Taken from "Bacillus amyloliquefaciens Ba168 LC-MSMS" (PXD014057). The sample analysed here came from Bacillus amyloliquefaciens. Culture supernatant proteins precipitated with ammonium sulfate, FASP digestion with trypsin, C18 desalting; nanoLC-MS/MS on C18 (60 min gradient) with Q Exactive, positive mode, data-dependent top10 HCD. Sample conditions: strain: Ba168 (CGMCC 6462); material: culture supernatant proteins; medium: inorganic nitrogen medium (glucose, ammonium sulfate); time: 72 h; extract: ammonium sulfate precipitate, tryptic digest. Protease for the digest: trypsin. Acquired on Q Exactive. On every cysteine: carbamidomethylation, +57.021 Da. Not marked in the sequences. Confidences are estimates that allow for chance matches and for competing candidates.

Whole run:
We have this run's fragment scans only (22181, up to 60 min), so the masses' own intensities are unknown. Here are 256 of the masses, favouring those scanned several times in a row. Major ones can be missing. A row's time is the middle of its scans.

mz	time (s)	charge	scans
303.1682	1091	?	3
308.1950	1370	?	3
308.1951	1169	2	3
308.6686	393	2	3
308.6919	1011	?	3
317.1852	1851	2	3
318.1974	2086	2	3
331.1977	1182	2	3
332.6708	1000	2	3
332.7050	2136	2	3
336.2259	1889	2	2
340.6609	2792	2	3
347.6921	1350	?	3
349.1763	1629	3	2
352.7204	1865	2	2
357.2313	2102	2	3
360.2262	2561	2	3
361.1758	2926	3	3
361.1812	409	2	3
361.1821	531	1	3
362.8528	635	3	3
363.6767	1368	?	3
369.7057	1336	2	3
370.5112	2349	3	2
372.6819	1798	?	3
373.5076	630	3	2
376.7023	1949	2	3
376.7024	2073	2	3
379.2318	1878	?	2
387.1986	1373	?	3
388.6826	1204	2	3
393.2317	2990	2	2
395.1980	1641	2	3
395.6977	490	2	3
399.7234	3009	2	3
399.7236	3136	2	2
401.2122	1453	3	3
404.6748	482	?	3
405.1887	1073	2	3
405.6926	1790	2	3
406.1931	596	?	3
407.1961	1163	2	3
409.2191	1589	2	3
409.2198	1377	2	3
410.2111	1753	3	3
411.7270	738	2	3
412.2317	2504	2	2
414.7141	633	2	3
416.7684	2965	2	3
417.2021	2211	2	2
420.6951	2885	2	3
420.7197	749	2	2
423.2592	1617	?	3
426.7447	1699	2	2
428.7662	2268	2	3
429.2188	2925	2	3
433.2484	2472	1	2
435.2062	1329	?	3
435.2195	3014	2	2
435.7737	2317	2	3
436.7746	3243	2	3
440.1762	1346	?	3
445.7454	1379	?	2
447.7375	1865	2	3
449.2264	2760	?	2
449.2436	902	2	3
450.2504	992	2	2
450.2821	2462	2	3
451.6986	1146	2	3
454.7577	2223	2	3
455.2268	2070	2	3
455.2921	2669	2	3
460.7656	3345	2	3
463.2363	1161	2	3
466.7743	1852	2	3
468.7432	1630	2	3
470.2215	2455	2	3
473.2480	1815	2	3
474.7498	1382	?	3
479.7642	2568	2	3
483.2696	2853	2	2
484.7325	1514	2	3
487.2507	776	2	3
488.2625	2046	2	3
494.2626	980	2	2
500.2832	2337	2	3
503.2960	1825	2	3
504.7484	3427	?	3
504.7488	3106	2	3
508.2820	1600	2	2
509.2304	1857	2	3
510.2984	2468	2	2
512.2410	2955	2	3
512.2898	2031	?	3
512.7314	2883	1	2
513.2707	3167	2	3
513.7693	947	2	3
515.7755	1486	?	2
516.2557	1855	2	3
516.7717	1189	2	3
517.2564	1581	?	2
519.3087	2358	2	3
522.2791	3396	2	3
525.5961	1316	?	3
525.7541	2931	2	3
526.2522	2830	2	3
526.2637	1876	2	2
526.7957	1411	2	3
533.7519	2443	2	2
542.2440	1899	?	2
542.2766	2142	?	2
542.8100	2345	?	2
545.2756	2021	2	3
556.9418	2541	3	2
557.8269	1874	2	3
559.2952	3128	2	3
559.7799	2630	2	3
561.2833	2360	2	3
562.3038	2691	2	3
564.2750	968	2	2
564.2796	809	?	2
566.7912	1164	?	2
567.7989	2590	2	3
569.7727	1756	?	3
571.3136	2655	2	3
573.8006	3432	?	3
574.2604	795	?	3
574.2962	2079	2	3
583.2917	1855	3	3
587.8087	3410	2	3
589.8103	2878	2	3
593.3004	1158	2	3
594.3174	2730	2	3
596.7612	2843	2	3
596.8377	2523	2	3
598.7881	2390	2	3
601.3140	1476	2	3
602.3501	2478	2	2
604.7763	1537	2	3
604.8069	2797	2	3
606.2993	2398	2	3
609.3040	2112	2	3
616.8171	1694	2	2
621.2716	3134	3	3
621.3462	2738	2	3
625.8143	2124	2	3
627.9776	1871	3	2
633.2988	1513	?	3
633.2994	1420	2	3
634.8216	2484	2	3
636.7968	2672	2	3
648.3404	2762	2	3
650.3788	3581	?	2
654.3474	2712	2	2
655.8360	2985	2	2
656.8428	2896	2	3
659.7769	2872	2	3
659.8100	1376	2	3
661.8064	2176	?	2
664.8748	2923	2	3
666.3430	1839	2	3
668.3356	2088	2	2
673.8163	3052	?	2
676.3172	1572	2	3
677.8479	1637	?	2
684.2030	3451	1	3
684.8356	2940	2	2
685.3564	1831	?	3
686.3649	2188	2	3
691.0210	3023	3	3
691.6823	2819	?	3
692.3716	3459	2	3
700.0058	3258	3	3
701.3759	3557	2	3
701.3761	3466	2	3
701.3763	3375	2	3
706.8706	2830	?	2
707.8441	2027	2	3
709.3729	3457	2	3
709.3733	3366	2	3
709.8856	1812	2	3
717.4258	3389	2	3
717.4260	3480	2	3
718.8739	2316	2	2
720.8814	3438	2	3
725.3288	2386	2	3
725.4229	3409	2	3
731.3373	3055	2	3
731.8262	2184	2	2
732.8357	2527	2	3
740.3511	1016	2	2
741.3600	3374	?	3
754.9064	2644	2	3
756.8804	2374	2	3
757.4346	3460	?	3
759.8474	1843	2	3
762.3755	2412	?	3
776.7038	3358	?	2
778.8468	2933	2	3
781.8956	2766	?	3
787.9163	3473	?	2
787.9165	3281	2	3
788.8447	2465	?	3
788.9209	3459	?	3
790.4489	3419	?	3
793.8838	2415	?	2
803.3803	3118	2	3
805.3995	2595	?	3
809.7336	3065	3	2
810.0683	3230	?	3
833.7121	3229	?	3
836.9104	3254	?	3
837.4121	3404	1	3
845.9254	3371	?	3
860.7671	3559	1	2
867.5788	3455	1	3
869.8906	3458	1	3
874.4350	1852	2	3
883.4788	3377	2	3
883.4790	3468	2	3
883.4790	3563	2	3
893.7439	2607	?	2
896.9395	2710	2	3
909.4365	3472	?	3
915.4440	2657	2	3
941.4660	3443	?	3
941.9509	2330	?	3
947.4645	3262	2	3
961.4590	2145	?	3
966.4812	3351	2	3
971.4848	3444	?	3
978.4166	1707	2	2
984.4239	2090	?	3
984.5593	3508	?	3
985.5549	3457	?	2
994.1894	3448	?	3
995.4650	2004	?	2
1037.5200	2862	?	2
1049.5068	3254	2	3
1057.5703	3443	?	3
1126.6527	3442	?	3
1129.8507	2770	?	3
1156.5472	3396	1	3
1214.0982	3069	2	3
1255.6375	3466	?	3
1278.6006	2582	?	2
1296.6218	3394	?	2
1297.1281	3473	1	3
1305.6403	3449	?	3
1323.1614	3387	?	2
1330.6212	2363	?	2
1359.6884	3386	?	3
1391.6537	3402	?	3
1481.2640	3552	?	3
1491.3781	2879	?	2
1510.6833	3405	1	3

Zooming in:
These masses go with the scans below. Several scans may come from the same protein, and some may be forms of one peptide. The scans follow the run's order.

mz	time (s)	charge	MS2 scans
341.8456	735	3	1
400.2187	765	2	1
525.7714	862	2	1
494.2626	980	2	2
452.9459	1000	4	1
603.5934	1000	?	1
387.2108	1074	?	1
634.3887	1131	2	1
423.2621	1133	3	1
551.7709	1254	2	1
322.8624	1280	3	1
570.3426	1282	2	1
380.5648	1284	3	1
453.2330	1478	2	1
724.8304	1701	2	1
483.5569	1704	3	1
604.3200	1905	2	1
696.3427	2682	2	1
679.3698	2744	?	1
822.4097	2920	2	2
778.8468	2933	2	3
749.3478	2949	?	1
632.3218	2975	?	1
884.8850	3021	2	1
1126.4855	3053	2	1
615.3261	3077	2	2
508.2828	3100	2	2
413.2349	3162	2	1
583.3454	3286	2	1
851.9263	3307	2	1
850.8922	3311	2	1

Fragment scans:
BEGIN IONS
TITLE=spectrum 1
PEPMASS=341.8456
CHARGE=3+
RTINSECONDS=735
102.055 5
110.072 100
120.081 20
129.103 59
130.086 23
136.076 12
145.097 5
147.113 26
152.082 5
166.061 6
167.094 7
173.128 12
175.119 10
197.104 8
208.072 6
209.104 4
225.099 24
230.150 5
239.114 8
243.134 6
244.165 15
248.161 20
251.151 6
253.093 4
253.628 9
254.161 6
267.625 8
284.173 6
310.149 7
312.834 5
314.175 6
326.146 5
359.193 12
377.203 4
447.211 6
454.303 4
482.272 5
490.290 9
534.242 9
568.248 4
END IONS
Match: SHTAHLETK
Confidence: 0.99
Interpreted peaks:
Imm-E 102.055
Imm-H 110.072
y1-H2O 129.103
y1-NH3 130.086
y1 147.113
a2 197.104
internal AH 209.104
b2 225.099
y2-H2O 230.150
internal HT 239.114
internal LE 243.134
y2 248.161
internal HL 251.151
b5++ 267.625
y8+++ 312.834
y5++ 314.175
b3 326.146
y3-H2O 359.193
y3 377.203
internal HTAH 447.211
y4 490.290
b5 534.242

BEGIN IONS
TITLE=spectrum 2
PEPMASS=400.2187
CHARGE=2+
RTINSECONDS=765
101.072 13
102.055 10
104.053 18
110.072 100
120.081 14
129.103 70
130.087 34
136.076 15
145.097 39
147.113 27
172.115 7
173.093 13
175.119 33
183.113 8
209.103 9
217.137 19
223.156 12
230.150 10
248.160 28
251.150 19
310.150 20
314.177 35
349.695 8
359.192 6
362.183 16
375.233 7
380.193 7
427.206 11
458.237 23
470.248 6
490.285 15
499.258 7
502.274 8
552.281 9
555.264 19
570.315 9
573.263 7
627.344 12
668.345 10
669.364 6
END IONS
Against scan 1, the neutral mass is about 224.09 Da lighter. Recurring here: scan 1's y1, y2, y4 and y5++. Moved by the same mass: that scan's b5 to 310.150 (b3 here).
Match: TAHLETK
Confidence: 0.98
Interpreted peaks:
Imm-E 102.055
Imm-H 110.072
y1-H2O 129.103
y1-NH3 130.087
a2 145.097
y1 147.113
b2 173.093
internal AH 209.103
internal HL-CO 223.156
y2-H2O 230.150
y2 248.160
internal HL 251.150
b3 310.150
y5++ 314.177
y6++ 349.695
y3-H2O 359.192
internal HLE-H2O 362.183
internal HLE 380.193
y4 490.285
b5 552.281
y5 627.344

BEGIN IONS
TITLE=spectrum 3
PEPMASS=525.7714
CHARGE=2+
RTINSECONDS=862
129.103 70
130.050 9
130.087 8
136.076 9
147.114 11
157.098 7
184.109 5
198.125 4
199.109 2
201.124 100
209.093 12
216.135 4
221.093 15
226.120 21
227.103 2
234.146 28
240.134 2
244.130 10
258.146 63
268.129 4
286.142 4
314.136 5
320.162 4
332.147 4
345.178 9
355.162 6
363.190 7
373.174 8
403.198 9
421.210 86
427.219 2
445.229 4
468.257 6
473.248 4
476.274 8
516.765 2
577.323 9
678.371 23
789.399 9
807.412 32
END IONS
Match: DKETTLESK
Confidence: 0.99
Interpreted peaks:
y1-H2O 129.103
y1-NH3 130.087
y1 147.114
a2 216.135
b2-H2O 226.120
b2-NH3 227.103
y2 234.146
b2 244.130
internal ETT-H2O 314.136
internal ETT 332.147
a3 345.178
b3-H2O 355.162
y3 363.190
b3 373.174
internal ETTL 445.229
y8++ 468.257
y4 476.274
precursor-H2O++ 516.765
y5 577.323
y6 678.371
y7-H2O 789.399
y7 807.412

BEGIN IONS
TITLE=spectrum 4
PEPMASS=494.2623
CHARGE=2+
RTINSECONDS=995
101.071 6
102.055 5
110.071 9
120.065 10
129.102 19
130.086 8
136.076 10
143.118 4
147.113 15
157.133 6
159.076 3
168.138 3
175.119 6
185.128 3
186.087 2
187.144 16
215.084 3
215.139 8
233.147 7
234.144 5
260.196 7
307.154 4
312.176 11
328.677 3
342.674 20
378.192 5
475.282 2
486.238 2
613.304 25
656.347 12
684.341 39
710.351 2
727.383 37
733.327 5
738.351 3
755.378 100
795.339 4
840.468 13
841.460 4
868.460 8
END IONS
Match: not identified

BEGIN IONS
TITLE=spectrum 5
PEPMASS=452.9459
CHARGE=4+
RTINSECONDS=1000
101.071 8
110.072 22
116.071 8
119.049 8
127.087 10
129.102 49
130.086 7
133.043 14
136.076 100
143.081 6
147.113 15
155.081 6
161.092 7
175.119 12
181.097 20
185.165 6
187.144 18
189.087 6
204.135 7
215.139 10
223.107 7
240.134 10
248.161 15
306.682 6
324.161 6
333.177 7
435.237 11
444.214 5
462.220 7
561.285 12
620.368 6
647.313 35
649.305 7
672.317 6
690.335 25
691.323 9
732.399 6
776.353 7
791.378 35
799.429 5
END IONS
Match: YCSTCNSHTAHLETK
Confidence: 0.90
Interpreted peaks:
Imm-H 110.072
y2-NH3++ 116.071
y1-H2O 129.102
y1-NH3 130.086
Imm-C(cam) 133.043
Imm-Y 136.076
y1 147.113
y2 248.161
y11++ 649.305
y12-NH3++ 691.323
y7 799.429

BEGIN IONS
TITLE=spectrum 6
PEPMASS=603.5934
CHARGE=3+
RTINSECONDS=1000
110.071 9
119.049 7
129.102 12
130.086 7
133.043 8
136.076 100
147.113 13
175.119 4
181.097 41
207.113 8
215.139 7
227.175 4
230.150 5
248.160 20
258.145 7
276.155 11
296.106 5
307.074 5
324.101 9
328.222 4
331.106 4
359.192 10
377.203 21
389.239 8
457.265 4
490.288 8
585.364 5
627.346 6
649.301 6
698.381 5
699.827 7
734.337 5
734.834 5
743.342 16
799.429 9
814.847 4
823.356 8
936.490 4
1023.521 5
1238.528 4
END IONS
Same neutral mass as scan 5, at another charge and at about the same time. Recurring here: scan 5's y1, y2, y7 and y11++.
Match: YCSTCNSHTAHLETK
Confidence: 0.99
Interpreted peaks:
Imm-H 110.071
y1-H2O 129.102
y1-NH3 130.086
Imm-C(cam) 133.043
Imm-Y 136.076
y1 147.113
y2-H2O 230.150
y2 248.160
a2 296.106
b2 324.101
y3-H2O 359.192
y3 377.203
y4 490.288
y5 627.346
y11++ 649.301
y6 698.381
y12++ 699.827
y13-H2O++ 734.337
y13-NH3++ 734.834
y13++ 743.342
y7 799.429
y14-NH3++ 814.847
y14++ 823.356
y8 936.490
y9 1023.521

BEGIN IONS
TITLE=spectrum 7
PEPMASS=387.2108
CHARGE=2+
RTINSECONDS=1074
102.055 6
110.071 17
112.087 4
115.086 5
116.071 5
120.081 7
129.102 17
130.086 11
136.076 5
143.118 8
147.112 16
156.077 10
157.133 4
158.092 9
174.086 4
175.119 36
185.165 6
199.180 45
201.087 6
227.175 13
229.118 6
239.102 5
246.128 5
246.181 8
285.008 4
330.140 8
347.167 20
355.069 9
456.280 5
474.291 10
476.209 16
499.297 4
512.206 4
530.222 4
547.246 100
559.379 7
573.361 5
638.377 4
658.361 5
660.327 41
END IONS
Match: ILAEGDR
Confidence: 0.99
Interpreted peaks:
Imm-E 102.055
Imm-R-NH3 112.087
y1-NH3 158.092
y1 175.119
a2 199.180
internal AE 201.087
b2 227.175
y3-NH3 330.140
y3 347.167
y4 476.209
y5-NH3 530.222
y5 547.246
y6 660.327

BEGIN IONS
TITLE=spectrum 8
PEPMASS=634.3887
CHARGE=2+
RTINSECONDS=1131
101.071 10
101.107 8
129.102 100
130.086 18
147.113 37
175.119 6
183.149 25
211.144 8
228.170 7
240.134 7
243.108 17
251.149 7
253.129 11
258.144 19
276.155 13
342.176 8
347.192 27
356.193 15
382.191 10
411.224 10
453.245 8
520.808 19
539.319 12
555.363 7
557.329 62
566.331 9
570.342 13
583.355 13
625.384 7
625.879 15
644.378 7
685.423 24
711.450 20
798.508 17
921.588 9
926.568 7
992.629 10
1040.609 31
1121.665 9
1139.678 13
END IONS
Match: KVNQLKPIAEK
Confidence: 0.99
Interpreted peaks:
Imm-Q 101.071
a1 101.107
y1-H2O 129.102
y1-NH3 130.086
y1 147.113
b2-NH3 211.144
b2 228.170
internal NQ 243.108
y2-H2O 258.144
y2 276.155
internal VNQ 342.176
y3 347.192
internal NQL 356.193
internal PIAE 411.224
b4-NH3 453.245
y9++ 520.808
y5-H2O 539.319
a5 555.363
y5 557.329
b5-NH3 566.331
y10++ 570.342
b5 583.355
precursor-H2O++ 625.384
precursor-NH3++ 625.879
y6 685.423
b6 711.450
y7 798.508
b8 921.588
y8 926.568
b9 992.629
y9 1040.609
b10 1121.665
y10 1139.678

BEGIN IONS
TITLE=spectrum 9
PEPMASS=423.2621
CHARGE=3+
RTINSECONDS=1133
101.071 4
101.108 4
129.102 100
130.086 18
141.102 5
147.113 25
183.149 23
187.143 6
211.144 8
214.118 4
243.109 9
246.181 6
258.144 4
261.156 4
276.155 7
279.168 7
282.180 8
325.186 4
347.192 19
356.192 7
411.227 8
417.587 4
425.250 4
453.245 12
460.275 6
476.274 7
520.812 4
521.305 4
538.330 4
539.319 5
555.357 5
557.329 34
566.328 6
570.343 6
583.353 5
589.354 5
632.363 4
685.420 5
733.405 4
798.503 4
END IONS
Same neutral mass as scan 8, at another charge and at about the same time. Shared peaks include scan 8's y1, y2, y3, y5, y6, y7, y9++ and y10++.
Match: KVNQLKPIAEK
Confidence: 0.99
Interpreted peaks:
Imm-Q 101.071
a1 101.108
y1-H2O 129.102
y1-NH3 130.086
y1 147.113
b2-NH3 211.144
internal VN 214.118
internal NQ 243.109
y2-H2O 258.144
y2 276.155
y5++ 279.168
internal PIA 282.180
b3-NH3 325.186
y3 347.192
internal NQL 356.192
precursor-NH3+++ 417.587
b4-NH3 453.245
y4 460.275
y9++ 520.812
y5-H2O 539.319
a5 555.357
y5 557.329
b5-NH3 566.328
y10++ 570.343
b5 583.353
y6 685.420
y7 798.503

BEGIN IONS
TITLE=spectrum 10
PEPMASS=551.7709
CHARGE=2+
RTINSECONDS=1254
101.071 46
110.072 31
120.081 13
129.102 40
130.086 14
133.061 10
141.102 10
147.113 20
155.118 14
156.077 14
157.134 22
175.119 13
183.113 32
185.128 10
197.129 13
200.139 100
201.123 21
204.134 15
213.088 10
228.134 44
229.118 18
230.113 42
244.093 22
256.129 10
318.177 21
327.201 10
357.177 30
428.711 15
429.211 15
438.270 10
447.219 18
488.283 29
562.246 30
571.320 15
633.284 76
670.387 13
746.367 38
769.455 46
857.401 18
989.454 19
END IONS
Match: LDQLADENGK
Confidence: 0.99
Interpreted peaks:
Imm-Q 101.071
y1-H2O 129.102
y1-NH3 130.086
y1 147.113
a2 201.123
y2 204.134
b2 229.118
y3 318.177
b3 357.177
y8-H2O++ 428.711
y4-H2O 429.211
y4 447.219
y5 562.246
y6 633.284
y7 746.367
y8-NH3 857.401
y9 989.454

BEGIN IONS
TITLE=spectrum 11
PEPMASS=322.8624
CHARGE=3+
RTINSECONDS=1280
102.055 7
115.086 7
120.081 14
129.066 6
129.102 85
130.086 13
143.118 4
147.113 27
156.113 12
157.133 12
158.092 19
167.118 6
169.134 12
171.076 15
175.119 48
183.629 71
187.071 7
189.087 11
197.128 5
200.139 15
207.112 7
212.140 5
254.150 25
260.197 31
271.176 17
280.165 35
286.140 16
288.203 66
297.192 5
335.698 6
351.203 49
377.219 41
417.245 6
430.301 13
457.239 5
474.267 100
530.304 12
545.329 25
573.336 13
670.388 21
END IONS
Match: AKPPVGELR
Confidence: 0.98
Interpreted peaks:
Imm-E 102.055
y1-NH3 158.092
internal PV-CO 169.134
y1 175.119
internal GE 187.071
internal PV 197.128
b2 200.139
internal PVG 254.150
y2-NH3 271.176
b3-NH3 280.165
internal VGE 286.140
y2 288.203
b3 297.192
y6++ 335.698
internal PPVG 351.203
b4-NH3 377.219
y3 417.245
y4-NH3 457.239
y4 474.267
y5 573.336
y6 670.388

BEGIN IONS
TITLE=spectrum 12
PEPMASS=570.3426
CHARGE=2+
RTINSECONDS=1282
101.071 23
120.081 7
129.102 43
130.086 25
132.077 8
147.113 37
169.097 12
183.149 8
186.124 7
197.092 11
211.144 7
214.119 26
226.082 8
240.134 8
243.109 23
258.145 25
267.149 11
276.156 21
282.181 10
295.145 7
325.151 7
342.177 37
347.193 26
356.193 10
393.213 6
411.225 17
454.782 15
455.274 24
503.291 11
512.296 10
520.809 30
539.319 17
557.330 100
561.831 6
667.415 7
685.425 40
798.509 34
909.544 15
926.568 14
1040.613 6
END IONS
Against scan 8, this peptide measures about 128.09 Da lighter. The peaks in common include that scan's y2, y3, y5, y6, y7, y8, y9 and y9++.
Match: VNQLKPIAEK
Confidence: 0.99
Interpreted peaks:
Imm-Q 101.071
y1-H2O 129.102
y1-NH3 130.086
y1 147.113
internal PI-CO 183.149
a2 186.124
b2-NH3 197.092
internal PI 211.144
b2 214.119
internal NQ 243.109
y2-H2O 258.145
y2 276.156
internal PIA 282.181
b3-NH3 325.151
b3 342.177
y3 347.193
internal NQL 356.193
internal PIAE 411.225
y8-H2O++ 454.782
y8-NH3++ 455.274
y9-NH3++ 512.296
y9++ 520.809
y5-H2O 539.319
y5 557.330
precursor-NH3++ 561.831
y6-H2O 667.415
y6 685.425
y7 798.509
y8-NH3 909.544
y8 926.568
y9 1040.613

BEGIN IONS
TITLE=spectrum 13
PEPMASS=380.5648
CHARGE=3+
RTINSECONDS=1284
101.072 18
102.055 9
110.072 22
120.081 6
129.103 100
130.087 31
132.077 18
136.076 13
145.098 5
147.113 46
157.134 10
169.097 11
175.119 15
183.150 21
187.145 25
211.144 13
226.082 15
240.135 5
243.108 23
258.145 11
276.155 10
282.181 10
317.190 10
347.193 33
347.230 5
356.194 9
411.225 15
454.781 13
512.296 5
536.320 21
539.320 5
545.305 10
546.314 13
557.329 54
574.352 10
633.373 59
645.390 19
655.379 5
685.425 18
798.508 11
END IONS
Same neutral mass as scan 12, at another charge and at about the same time. Recurring here: that scan's y1, y2, y3, y5, y6 and y7.
Match: VNQLKPIAEK
Confidence: 0.99
Interpreted peaks:
Imm-Q 101.072
Imm-E 102.055
y1-H2O 129.103
y1-NH3 130.087
y1 147.113
y2-H2O 258.145
y2 276.155
internal PIA 282.181
y3 347.193
internal NQL 356.194
internal PIAE 411.225
y8-H2O++ 454.781
y9-NH3++ 512.296
y5-H2O 539.320
y5 557.329
y6 685.425
y7 798.508

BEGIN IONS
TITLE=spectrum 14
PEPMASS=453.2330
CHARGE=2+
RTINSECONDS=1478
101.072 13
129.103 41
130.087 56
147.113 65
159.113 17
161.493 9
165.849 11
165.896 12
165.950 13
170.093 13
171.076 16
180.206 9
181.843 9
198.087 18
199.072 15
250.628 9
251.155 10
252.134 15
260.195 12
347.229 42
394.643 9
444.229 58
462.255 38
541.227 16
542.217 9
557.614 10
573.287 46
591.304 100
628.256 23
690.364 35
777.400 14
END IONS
Match: QSVEDSLK
Confidence: 0.99
Interpreted peaks:
a1 101.072
y1-H2O 129.103
y1-NH3 130.087
y1 147.113
b2-H2O 198.087
b2-NH3 199.072
y2 260.195
y3 347.229
precursor-H2O++ 444.229
y4 462.255
b5-H2O 541.227
b5-NH3 542.217
y5-H2O 573.287
y5 591.304
b6-H2O 628.256
y6 690.364
y7 777.400

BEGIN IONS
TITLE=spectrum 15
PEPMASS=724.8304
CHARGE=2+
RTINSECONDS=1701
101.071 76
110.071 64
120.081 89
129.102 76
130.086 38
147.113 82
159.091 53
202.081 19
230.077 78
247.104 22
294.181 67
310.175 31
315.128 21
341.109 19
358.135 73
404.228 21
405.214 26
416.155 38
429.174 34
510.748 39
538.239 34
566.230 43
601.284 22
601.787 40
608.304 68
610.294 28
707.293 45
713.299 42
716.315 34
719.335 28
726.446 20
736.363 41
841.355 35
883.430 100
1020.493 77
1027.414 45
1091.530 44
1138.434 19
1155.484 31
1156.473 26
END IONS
Match: NDQAHFQGEQFK
Confidence: 0.99
Interpreted peaks:
Imm-Q 101.071
Imm-H 110.071
Imm-F 120.081
y1-H2O 129.102
y1-NH3 130.086
y1 147.113
a2 202.081
b2 230.077
y2 294.181
internal DQA 315.128
b3-NH3 341.109
b3 358.135
y3-H2O 404.228
y3-NH3 405.214
b4 429.174
y8++ 510.748
a5 538.239
b5 566.230
y10-H2O++ 601.284
y10-NH3++ 601.787
y5 608.304
y10++ 610.294
b6 713.299
precursor-NH3++ 716.315
y6-NH3 719.335
y6 736.363
b7 841.355
y7 883.430
y8 1020.493
b9 1027.414
y9 1091.530
b10 1155.484

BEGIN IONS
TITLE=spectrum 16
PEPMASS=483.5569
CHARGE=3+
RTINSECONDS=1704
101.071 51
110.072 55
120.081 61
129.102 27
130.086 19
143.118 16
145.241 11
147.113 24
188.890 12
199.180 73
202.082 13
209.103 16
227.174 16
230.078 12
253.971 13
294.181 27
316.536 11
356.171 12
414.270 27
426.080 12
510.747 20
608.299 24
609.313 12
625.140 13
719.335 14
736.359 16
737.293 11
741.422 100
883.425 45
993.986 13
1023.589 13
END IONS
The same neutral mass as scan 15, in a different charge state and at about the same time. The peaks in common include that scan's b2, y1, y2, y5, y6, y7 and y8++.
Match: NDQAHFQGEQFK
Confidence: 0.99
Interpreted peaks:
Imm-Q 101.071
Imm-H 110.072
Imm-F 120.081
y1-H2O 129.102
y1-NH3 130.086
y1 147.113
a2 202.082
internal AH 209.103
b2 230.078
y2 294.181
internal AHF 356.171
y8++ 510.747
y5 608.299
y6-NH3 719.335
y6 736.359
y7 883.425

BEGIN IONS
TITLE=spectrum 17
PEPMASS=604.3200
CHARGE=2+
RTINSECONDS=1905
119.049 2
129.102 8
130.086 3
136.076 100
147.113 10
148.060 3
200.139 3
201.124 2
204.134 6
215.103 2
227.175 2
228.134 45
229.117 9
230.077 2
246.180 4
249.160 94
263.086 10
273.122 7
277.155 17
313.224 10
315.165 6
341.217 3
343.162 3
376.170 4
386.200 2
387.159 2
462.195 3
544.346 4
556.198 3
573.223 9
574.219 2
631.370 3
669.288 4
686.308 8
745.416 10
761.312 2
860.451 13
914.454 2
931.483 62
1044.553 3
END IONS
Match: YIADNSGQIVK
Confidence: 0.99
Interpreted peaks:
y1-H2O 129.102
y1-NH3 130.086
Imm-Y 136.076
y1 147.113
internal DN 230.077
y2 246.180
a2 249.160
b2 277.155
internal QIV 341.217
internal SGQI 386.200
internal NSGQ 387.159
y5 544.346
y6 631.370
y7 745.416
y8 860.451
y9-NH3 914.454
y9 931.483
y10 1044.553

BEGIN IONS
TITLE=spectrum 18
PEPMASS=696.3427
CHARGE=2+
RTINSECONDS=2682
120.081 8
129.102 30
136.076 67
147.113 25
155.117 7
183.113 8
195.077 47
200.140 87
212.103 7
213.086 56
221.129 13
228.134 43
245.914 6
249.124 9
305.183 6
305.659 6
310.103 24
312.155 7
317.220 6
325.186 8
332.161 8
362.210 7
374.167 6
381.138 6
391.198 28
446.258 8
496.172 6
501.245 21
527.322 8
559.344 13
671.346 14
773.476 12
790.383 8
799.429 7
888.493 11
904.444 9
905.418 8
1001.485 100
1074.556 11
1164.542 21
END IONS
Match: NLYPNLNEETGK
Confidence: 0.99
Interpreted peaks:
y1-H2O 129.102
Imm-Y 136.076
y1 147.113
a2 200.140
internal PN 212.103
b2 228.134
y3 305.183
internal PNL 325.186
b3-NH3 374.167
b3 391.198
y9++ 501.245
y7 790.383
y8 904.444
y9 1001.485
y10 1164.542

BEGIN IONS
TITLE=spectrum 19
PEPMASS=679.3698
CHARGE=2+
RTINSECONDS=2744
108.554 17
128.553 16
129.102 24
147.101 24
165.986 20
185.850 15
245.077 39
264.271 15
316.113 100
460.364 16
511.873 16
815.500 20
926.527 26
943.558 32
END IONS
Match: DEAVQALNELKK
Confidence: 0.90
Interpreted peaks:
y1-H2O 129.102
b2 245.077
b3 316.113
y7 815.500
y8-NH3 926.527
y8 943.558

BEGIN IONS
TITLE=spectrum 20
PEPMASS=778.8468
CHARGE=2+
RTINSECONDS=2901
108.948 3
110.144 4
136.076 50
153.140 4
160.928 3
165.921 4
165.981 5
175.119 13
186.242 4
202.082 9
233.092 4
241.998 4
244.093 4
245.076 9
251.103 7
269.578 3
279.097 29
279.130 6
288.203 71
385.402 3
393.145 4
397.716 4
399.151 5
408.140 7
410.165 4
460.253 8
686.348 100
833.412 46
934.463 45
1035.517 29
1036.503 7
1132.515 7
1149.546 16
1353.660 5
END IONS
Match: YDENTTFPEGDLR
Confidence: 0.99
Interpreted peaks:
Imm-Y 136.076
y1 175.119
internal EN 244.093
internal DE 245.076
a2 251.103
b2 279.097
y2 288.203
internal PEGD 399.151
b3 408.140
y4 460.253
y6 686.348
y7 833.412
y8 934.463
y9 1035.517
y10-NH3 1132.515
y10 1149.546

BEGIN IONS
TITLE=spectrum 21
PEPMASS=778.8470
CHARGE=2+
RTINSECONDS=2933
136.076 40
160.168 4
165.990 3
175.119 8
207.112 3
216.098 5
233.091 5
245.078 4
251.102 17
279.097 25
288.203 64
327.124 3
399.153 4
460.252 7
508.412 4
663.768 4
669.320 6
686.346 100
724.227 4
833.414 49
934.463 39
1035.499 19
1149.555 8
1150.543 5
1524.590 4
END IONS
The same precursor as scan 20. Shared peaks include that scan's b2, y1, y2, y4, y6, y7, y8 and y10.
Match: YDENTTFPEGDLR
Confidence: 0.99
Interpreted peaks:
Imm-Y 136.076
y1 175.119
internal NT 216.098
internal DE 245.078
a2 251.102
b2 279.097
y2 288.203
internal PEGD 399.153
y4 460.252
y6-NH3 669.320
y6 686.346
y7 833.414
y8 934.463
y10 1149.555

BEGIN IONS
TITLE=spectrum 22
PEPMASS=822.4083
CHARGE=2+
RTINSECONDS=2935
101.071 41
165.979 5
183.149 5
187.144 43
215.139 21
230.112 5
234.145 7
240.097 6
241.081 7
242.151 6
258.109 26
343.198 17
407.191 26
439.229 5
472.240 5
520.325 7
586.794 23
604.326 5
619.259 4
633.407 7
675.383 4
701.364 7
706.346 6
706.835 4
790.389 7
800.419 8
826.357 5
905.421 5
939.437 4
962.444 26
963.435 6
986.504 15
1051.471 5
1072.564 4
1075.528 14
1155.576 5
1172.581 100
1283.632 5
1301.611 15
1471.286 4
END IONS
Match: TLQEPLGDDAEQLSK
Confidence: 0.99
Interpreted peaks:
Imm-Q 101.071
a2 187.144
b2 215.139
internal QE-CO 230.112
y2 234.145
internal QE-H2O 240.097
internal LQ 242.151
internal QE 258.109
b3 343.198
b4 472.240
y11++ 586.794
y5 604.326
y13-H2O++ 706.346
y13-NH3++ 706.835
y7 790.389
y8 905.421
y9 962.444
y10 1075.528
y11 1172.581
y12 1301.611

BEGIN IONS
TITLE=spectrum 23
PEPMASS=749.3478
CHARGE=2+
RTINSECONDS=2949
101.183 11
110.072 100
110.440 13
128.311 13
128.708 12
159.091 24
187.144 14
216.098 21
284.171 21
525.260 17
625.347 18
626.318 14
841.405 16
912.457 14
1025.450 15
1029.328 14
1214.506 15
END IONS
Match: FDWHGETPPFHK
Confidence: 0.85
Not ruled out: anything else [0.15]
Interpreted peaks:
Imm-H 110.072
Imm-W 159.091
y2 284.171
y9++ 525.260
y5 625.347
y8 912.457
b10 1214.506

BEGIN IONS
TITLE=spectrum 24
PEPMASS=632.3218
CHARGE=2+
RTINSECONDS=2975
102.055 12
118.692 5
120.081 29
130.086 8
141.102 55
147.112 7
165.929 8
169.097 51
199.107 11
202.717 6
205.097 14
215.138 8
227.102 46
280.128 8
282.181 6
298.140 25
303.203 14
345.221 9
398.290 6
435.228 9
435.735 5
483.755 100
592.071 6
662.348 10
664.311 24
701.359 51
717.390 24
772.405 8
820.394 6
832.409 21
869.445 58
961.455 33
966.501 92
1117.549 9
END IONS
Match: APEPPAPWDGVK
Confidence: 0.99
Interpreted peaks:
Imm-E 102.055
y1-NH3 130.086
a2 141.102
y1 147.112
b2 169.097
internal PE-CO 199.107
internal PE 227.102
b3-H2O 280.128
b3 298.140
y3 303.203
y8++ 435.228
y9++ 483.755
internal PPAPWD 664.311
y6 701.359
y7 772.405
y8 869.445
b9 961.455
y9 966.501

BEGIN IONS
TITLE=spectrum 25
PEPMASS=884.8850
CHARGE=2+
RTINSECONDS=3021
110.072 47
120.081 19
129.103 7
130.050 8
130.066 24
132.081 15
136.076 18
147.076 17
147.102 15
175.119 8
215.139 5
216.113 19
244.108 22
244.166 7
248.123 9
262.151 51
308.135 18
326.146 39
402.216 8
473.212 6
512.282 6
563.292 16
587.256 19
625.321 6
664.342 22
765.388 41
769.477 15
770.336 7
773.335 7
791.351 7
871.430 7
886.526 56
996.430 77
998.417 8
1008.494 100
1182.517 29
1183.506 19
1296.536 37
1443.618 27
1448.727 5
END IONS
Match: TSHFNWPEYETDSR
Confidence: 0.99
Interpreted peaks:
Imm-H 110.072
Imm-F 120.081
Imm-Y 136.076
y1 175.119
y2 262.151
b3-H2O 308.135
b3 326.146
b4 473.212
b5 587.256
y6 770.336
b6 773.335
y8 996.430
y9 1182.517
y10 1296.536
y11 1443.618

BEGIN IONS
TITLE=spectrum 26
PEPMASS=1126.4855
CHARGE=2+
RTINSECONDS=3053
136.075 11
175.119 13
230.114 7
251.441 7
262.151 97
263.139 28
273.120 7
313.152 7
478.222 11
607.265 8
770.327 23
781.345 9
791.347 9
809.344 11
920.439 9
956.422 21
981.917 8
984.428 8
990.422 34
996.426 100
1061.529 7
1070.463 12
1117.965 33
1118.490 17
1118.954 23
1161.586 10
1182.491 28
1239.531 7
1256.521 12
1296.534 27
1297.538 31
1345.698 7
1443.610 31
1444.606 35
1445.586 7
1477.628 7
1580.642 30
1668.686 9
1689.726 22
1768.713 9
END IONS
Against scan 25, this peptide measures about 483.20 Da heavier. Shared peaks include scan 25's y1, y2, y6, y8, y10 and y11. Moved by the same mass: that scan's b3 to 809.344 (b8 here), b4 to 956.422 (b9 here), b5 to 1070.463 (b10 here), b6 to 1256.521 (b11 here).
Match: TGNPNTSHFNWPEYETDSR
Confidence: 0.99
Interpreted peaks:
Imm-Y 136.075
y1 175.119
y2 262.151
b3 273.120
y4 478.222
y5 607.265
y6 770.327
b8-H2O 791.347
b8 809.344
b9 956.422
y16-NH3++ 981.917
y16++ 990.422
y8 996.426
b10 1070.463
precursor-NH3++ 1117.965
y9 1182.491
b11-NH3 1239.531
b11 1256.521
y10 1296.534
y10 13C 1297.538
y11 1443.610
y11 13C 1444.606
y12 1580.642
y14 1768.713

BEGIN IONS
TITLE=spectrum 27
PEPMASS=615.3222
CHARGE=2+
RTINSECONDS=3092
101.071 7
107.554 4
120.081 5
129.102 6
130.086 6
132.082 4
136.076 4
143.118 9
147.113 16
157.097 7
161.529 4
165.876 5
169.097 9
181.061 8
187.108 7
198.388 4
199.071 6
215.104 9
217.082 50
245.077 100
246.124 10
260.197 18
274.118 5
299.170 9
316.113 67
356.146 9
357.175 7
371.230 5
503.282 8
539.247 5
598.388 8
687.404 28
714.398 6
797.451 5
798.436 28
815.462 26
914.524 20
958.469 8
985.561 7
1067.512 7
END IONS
Against scan 19, this peptide measures about 128.10 Da lighter. Shared peaks include scan 19's b2 and b3. Moved by the same mass: that scan's y7 to 687.404 (y6 here), y8 to 815.462 (y7 here).
Match: DEAVQALNELK
Confidence: 0.99
Interpreted peaks:
Imm-Q 101.071
y1-H2O 129.102
y1-NH3 130.086
y1 147.113
a2 217.082
b2 245.077
y2 260.197
internal AVQ 299.170
b3 316.113
internal LNE 357.175
y3-H2O 371.230
y4 503.282
y6 687.404
y7-H2O 797.451
y7-NH3 798.436
y7 815.462
y8 914.524
y9 985.561

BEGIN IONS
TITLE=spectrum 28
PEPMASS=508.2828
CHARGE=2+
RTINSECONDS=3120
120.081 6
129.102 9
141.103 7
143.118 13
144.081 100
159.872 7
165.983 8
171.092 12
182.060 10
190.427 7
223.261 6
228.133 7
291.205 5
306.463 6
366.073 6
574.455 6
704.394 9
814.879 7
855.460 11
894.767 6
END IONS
Match: none found

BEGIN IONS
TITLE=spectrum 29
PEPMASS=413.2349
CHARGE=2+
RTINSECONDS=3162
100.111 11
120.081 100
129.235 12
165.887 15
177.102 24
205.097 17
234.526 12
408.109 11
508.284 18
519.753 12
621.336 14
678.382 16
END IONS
Match: FGIYGIR
Confidence: 0.95
Interpreted peaks:
Imm-F 120.081
a2 177.102
b2 205.097
y4 508.284
y6 678.382

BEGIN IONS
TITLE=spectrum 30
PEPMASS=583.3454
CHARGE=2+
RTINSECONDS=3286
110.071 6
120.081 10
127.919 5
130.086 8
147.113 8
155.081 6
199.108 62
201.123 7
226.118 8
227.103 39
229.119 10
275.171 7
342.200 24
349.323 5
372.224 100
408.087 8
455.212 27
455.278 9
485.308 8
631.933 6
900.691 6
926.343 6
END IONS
Match: PEIDILIPGAK
Confidence: 0.99
Interpreted peaks:
y1-NH3 130.086
y1 147.113
internal PG 155.081
a2 199.108
y2-NH3 201.123
internal PGA 226.118
b2 227.103
internal ID 229.119
y3 275.171
internal IDI 342.200
y4 372.224
b4 455.212
y5 485.308

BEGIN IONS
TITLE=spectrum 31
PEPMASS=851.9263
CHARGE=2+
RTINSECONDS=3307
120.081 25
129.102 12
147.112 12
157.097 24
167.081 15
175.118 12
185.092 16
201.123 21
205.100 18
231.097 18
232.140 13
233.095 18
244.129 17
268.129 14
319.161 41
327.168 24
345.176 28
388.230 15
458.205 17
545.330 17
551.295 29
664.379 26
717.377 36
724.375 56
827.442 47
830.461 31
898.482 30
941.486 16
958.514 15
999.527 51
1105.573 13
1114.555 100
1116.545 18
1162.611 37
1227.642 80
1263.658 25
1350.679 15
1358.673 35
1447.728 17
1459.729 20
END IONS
Match: SGVTMLDTAYIYGVGR
Confidence: 0.99
Interpreted peaks:
internal GV-CO 129.102
internal GV 157.097
y1 175.118
internal VT 201.123
internal TM-CO 205.100
y2 232.140
internal TM 233.095
b3 244.129
b4-H2O 327.168
b4 345.176
y4 388.230
b5-H2O 458.205
y5 551.295
y6 664.379
y7 827.442
y8 898.482
y9 999.527
y10 1114.555
y11 1227.642
y12 1358.673
y13 1459.729

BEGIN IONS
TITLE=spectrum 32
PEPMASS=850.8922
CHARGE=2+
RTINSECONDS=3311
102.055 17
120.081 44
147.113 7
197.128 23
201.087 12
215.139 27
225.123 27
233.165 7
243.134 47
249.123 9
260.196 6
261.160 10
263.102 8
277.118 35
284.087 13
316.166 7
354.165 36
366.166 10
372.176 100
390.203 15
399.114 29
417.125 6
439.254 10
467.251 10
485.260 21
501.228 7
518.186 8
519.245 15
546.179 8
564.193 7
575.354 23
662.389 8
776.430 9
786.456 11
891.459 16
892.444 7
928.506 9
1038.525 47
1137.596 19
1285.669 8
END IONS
Match: EGDDFVFDNSPAFLK
Confidence: 0.99
Interpreted peaks:
a1 102.055
Imm-F 120.081
y1 147.113
y2 260.196
b3-H2O 284.087
internal PAF 316.166
b4-H2O 399.114
b4 417.125
b5-H2O 546.179
b5 564.193
y5 575.354
y6 662.389
y7 776.430
y8 891.459
y9 1038.525
y10 1137.596

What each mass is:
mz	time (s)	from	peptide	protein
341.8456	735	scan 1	SHTAHLETK	rpmGB
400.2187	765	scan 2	TAHLETK	rpmGB
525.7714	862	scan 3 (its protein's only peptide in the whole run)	DKETTLESK	MTH1187 family thiamine-binding protein (A0AAP3YBF8) (rests on one peptide)
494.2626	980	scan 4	unlabelled	-
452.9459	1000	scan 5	YCSTCNSHTAHLETK	rpmGB
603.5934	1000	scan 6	YCSTCNSHTAHLETK	rpmGB
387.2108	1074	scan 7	ILAEGDR	Carbon-nitrogen family hydrolase (A0AAP3YER0)
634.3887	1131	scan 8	KVNQLKPIAEK	Aldo/keto reductase (A0AAP3YDG3)
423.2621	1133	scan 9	KVNQLKPIAEK	Aldo/keto reductase (A0AAP3YDG3)
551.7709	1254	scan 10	LDQLADENGK	Carbon-nitrogen family hydrolase (A0AAP3YER0)
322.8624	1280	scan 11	AKPPVGELR	Carboxylic ester hydrolase (A0AAP3YD33)
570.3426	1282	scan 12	VNQLKPIAEK	Aldo/keto reductase (A0AAP3YDG3)
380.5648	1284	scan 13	VNQLKPIAEK	Aldo/keto reductase (A0AAP3YDG3)
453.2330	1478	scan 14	QSVEDSLK	Aldo/keto reductase (A0AAP3YDG3)
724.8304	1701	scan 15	NDQAHFQGEQFK	Aldo/keto reductase (A0AAP3YDG3)
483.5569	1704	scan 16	NDQAHFQGEQFK	Aldo/keto reductase (A0AAP3YDG3)
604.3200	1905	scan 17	YIADNSGQIVK	Carbon-nitrogen family hydrolase (A0AAP3YER0)
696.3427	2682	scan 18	NLYPNLNEETGK	Aldo/keto reductase (A0AAP3YDG3)
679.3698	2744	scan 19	DEAVQALNELKK	Aldo/keto reductase (A0AAP3YDG3)
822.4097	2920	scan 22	TLQEPLGDDAEQLSK	Carboxylic ester hydrolase (A0AAP3YD33)
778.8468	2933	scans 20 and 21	YDENTTFPEGDLR	Aldo/keto reductase (A0AAP3YDG3)
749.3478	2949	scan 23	FDWHGETPPFHK	Carboxylic ester hydrolase (A0AAP3YD33)
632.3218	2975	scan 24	APEPPAPWDGVK	Carboxylic ester hydrolase (A0AAP3YD33)
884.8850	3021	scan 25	TSHFNWPEYETDSR	Carboxylic ester hydrolase (A0AAP3YD33)
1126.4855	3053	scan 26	TGNPNTSHFNWPEYETDSR	Carboxylic ester hydrolase (A0AAP3YD33)
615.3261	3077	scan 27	DEAVQALNELK	Aldo/keto reductase (A0AAP3YDG3)
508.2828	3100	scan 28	unlabelled	-
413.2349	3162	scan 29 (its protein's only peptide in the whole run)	FGIYGIR	mtnW (rests on one peptide)
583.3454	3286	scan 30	PEIDILIPGAK	Aldo/keto reductase (A0AAP3YDG3)
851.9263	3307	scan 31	SGVTMLDTAYIYGVGR	Aldo/keto reductase (A0AAP3YDG3)
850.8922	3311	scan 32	EGDDFVFDNSPAFLK	Aldo/keto reductase (A0AAP3YDG3)

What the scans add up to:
- Scans 1, 2, 5 and 6: 3 peptides of Large ribosomal subunit protein bL33 (rpmGB, A3KLA9). These scans cover residues 35-49 of its 49 residues.
- Scans 7, 10 and 17: 3 peptides of Carbon-nitrogen family hydrolase (PV946_09650, A0AAP3YER0). These scans cover residues 53-62, 97-107 and 221-227 of its 259 residues.
- Scans 8, 9, 12, 13, 14, 15, 16, 18, 19, 20, 21, 27, 30, 31 and 32: 11 peptides of Aldo/keto reductase (PV946_07930, A0AAP3YDG3). These scans cover residues 27-38, 47-62, 90-112, 134-145, 215-239, 244-254 and 271-281 of its 310 residues.
- Scans 11, 22, 23, 24, 25 and 26: 6 peptides of Carboxylic ester hydrolase (PV946_05285, A0AAP3YD33). These scans cover residues 30-38, 41-52, 381-392, 412-426 and 438-456 of its 482 residues.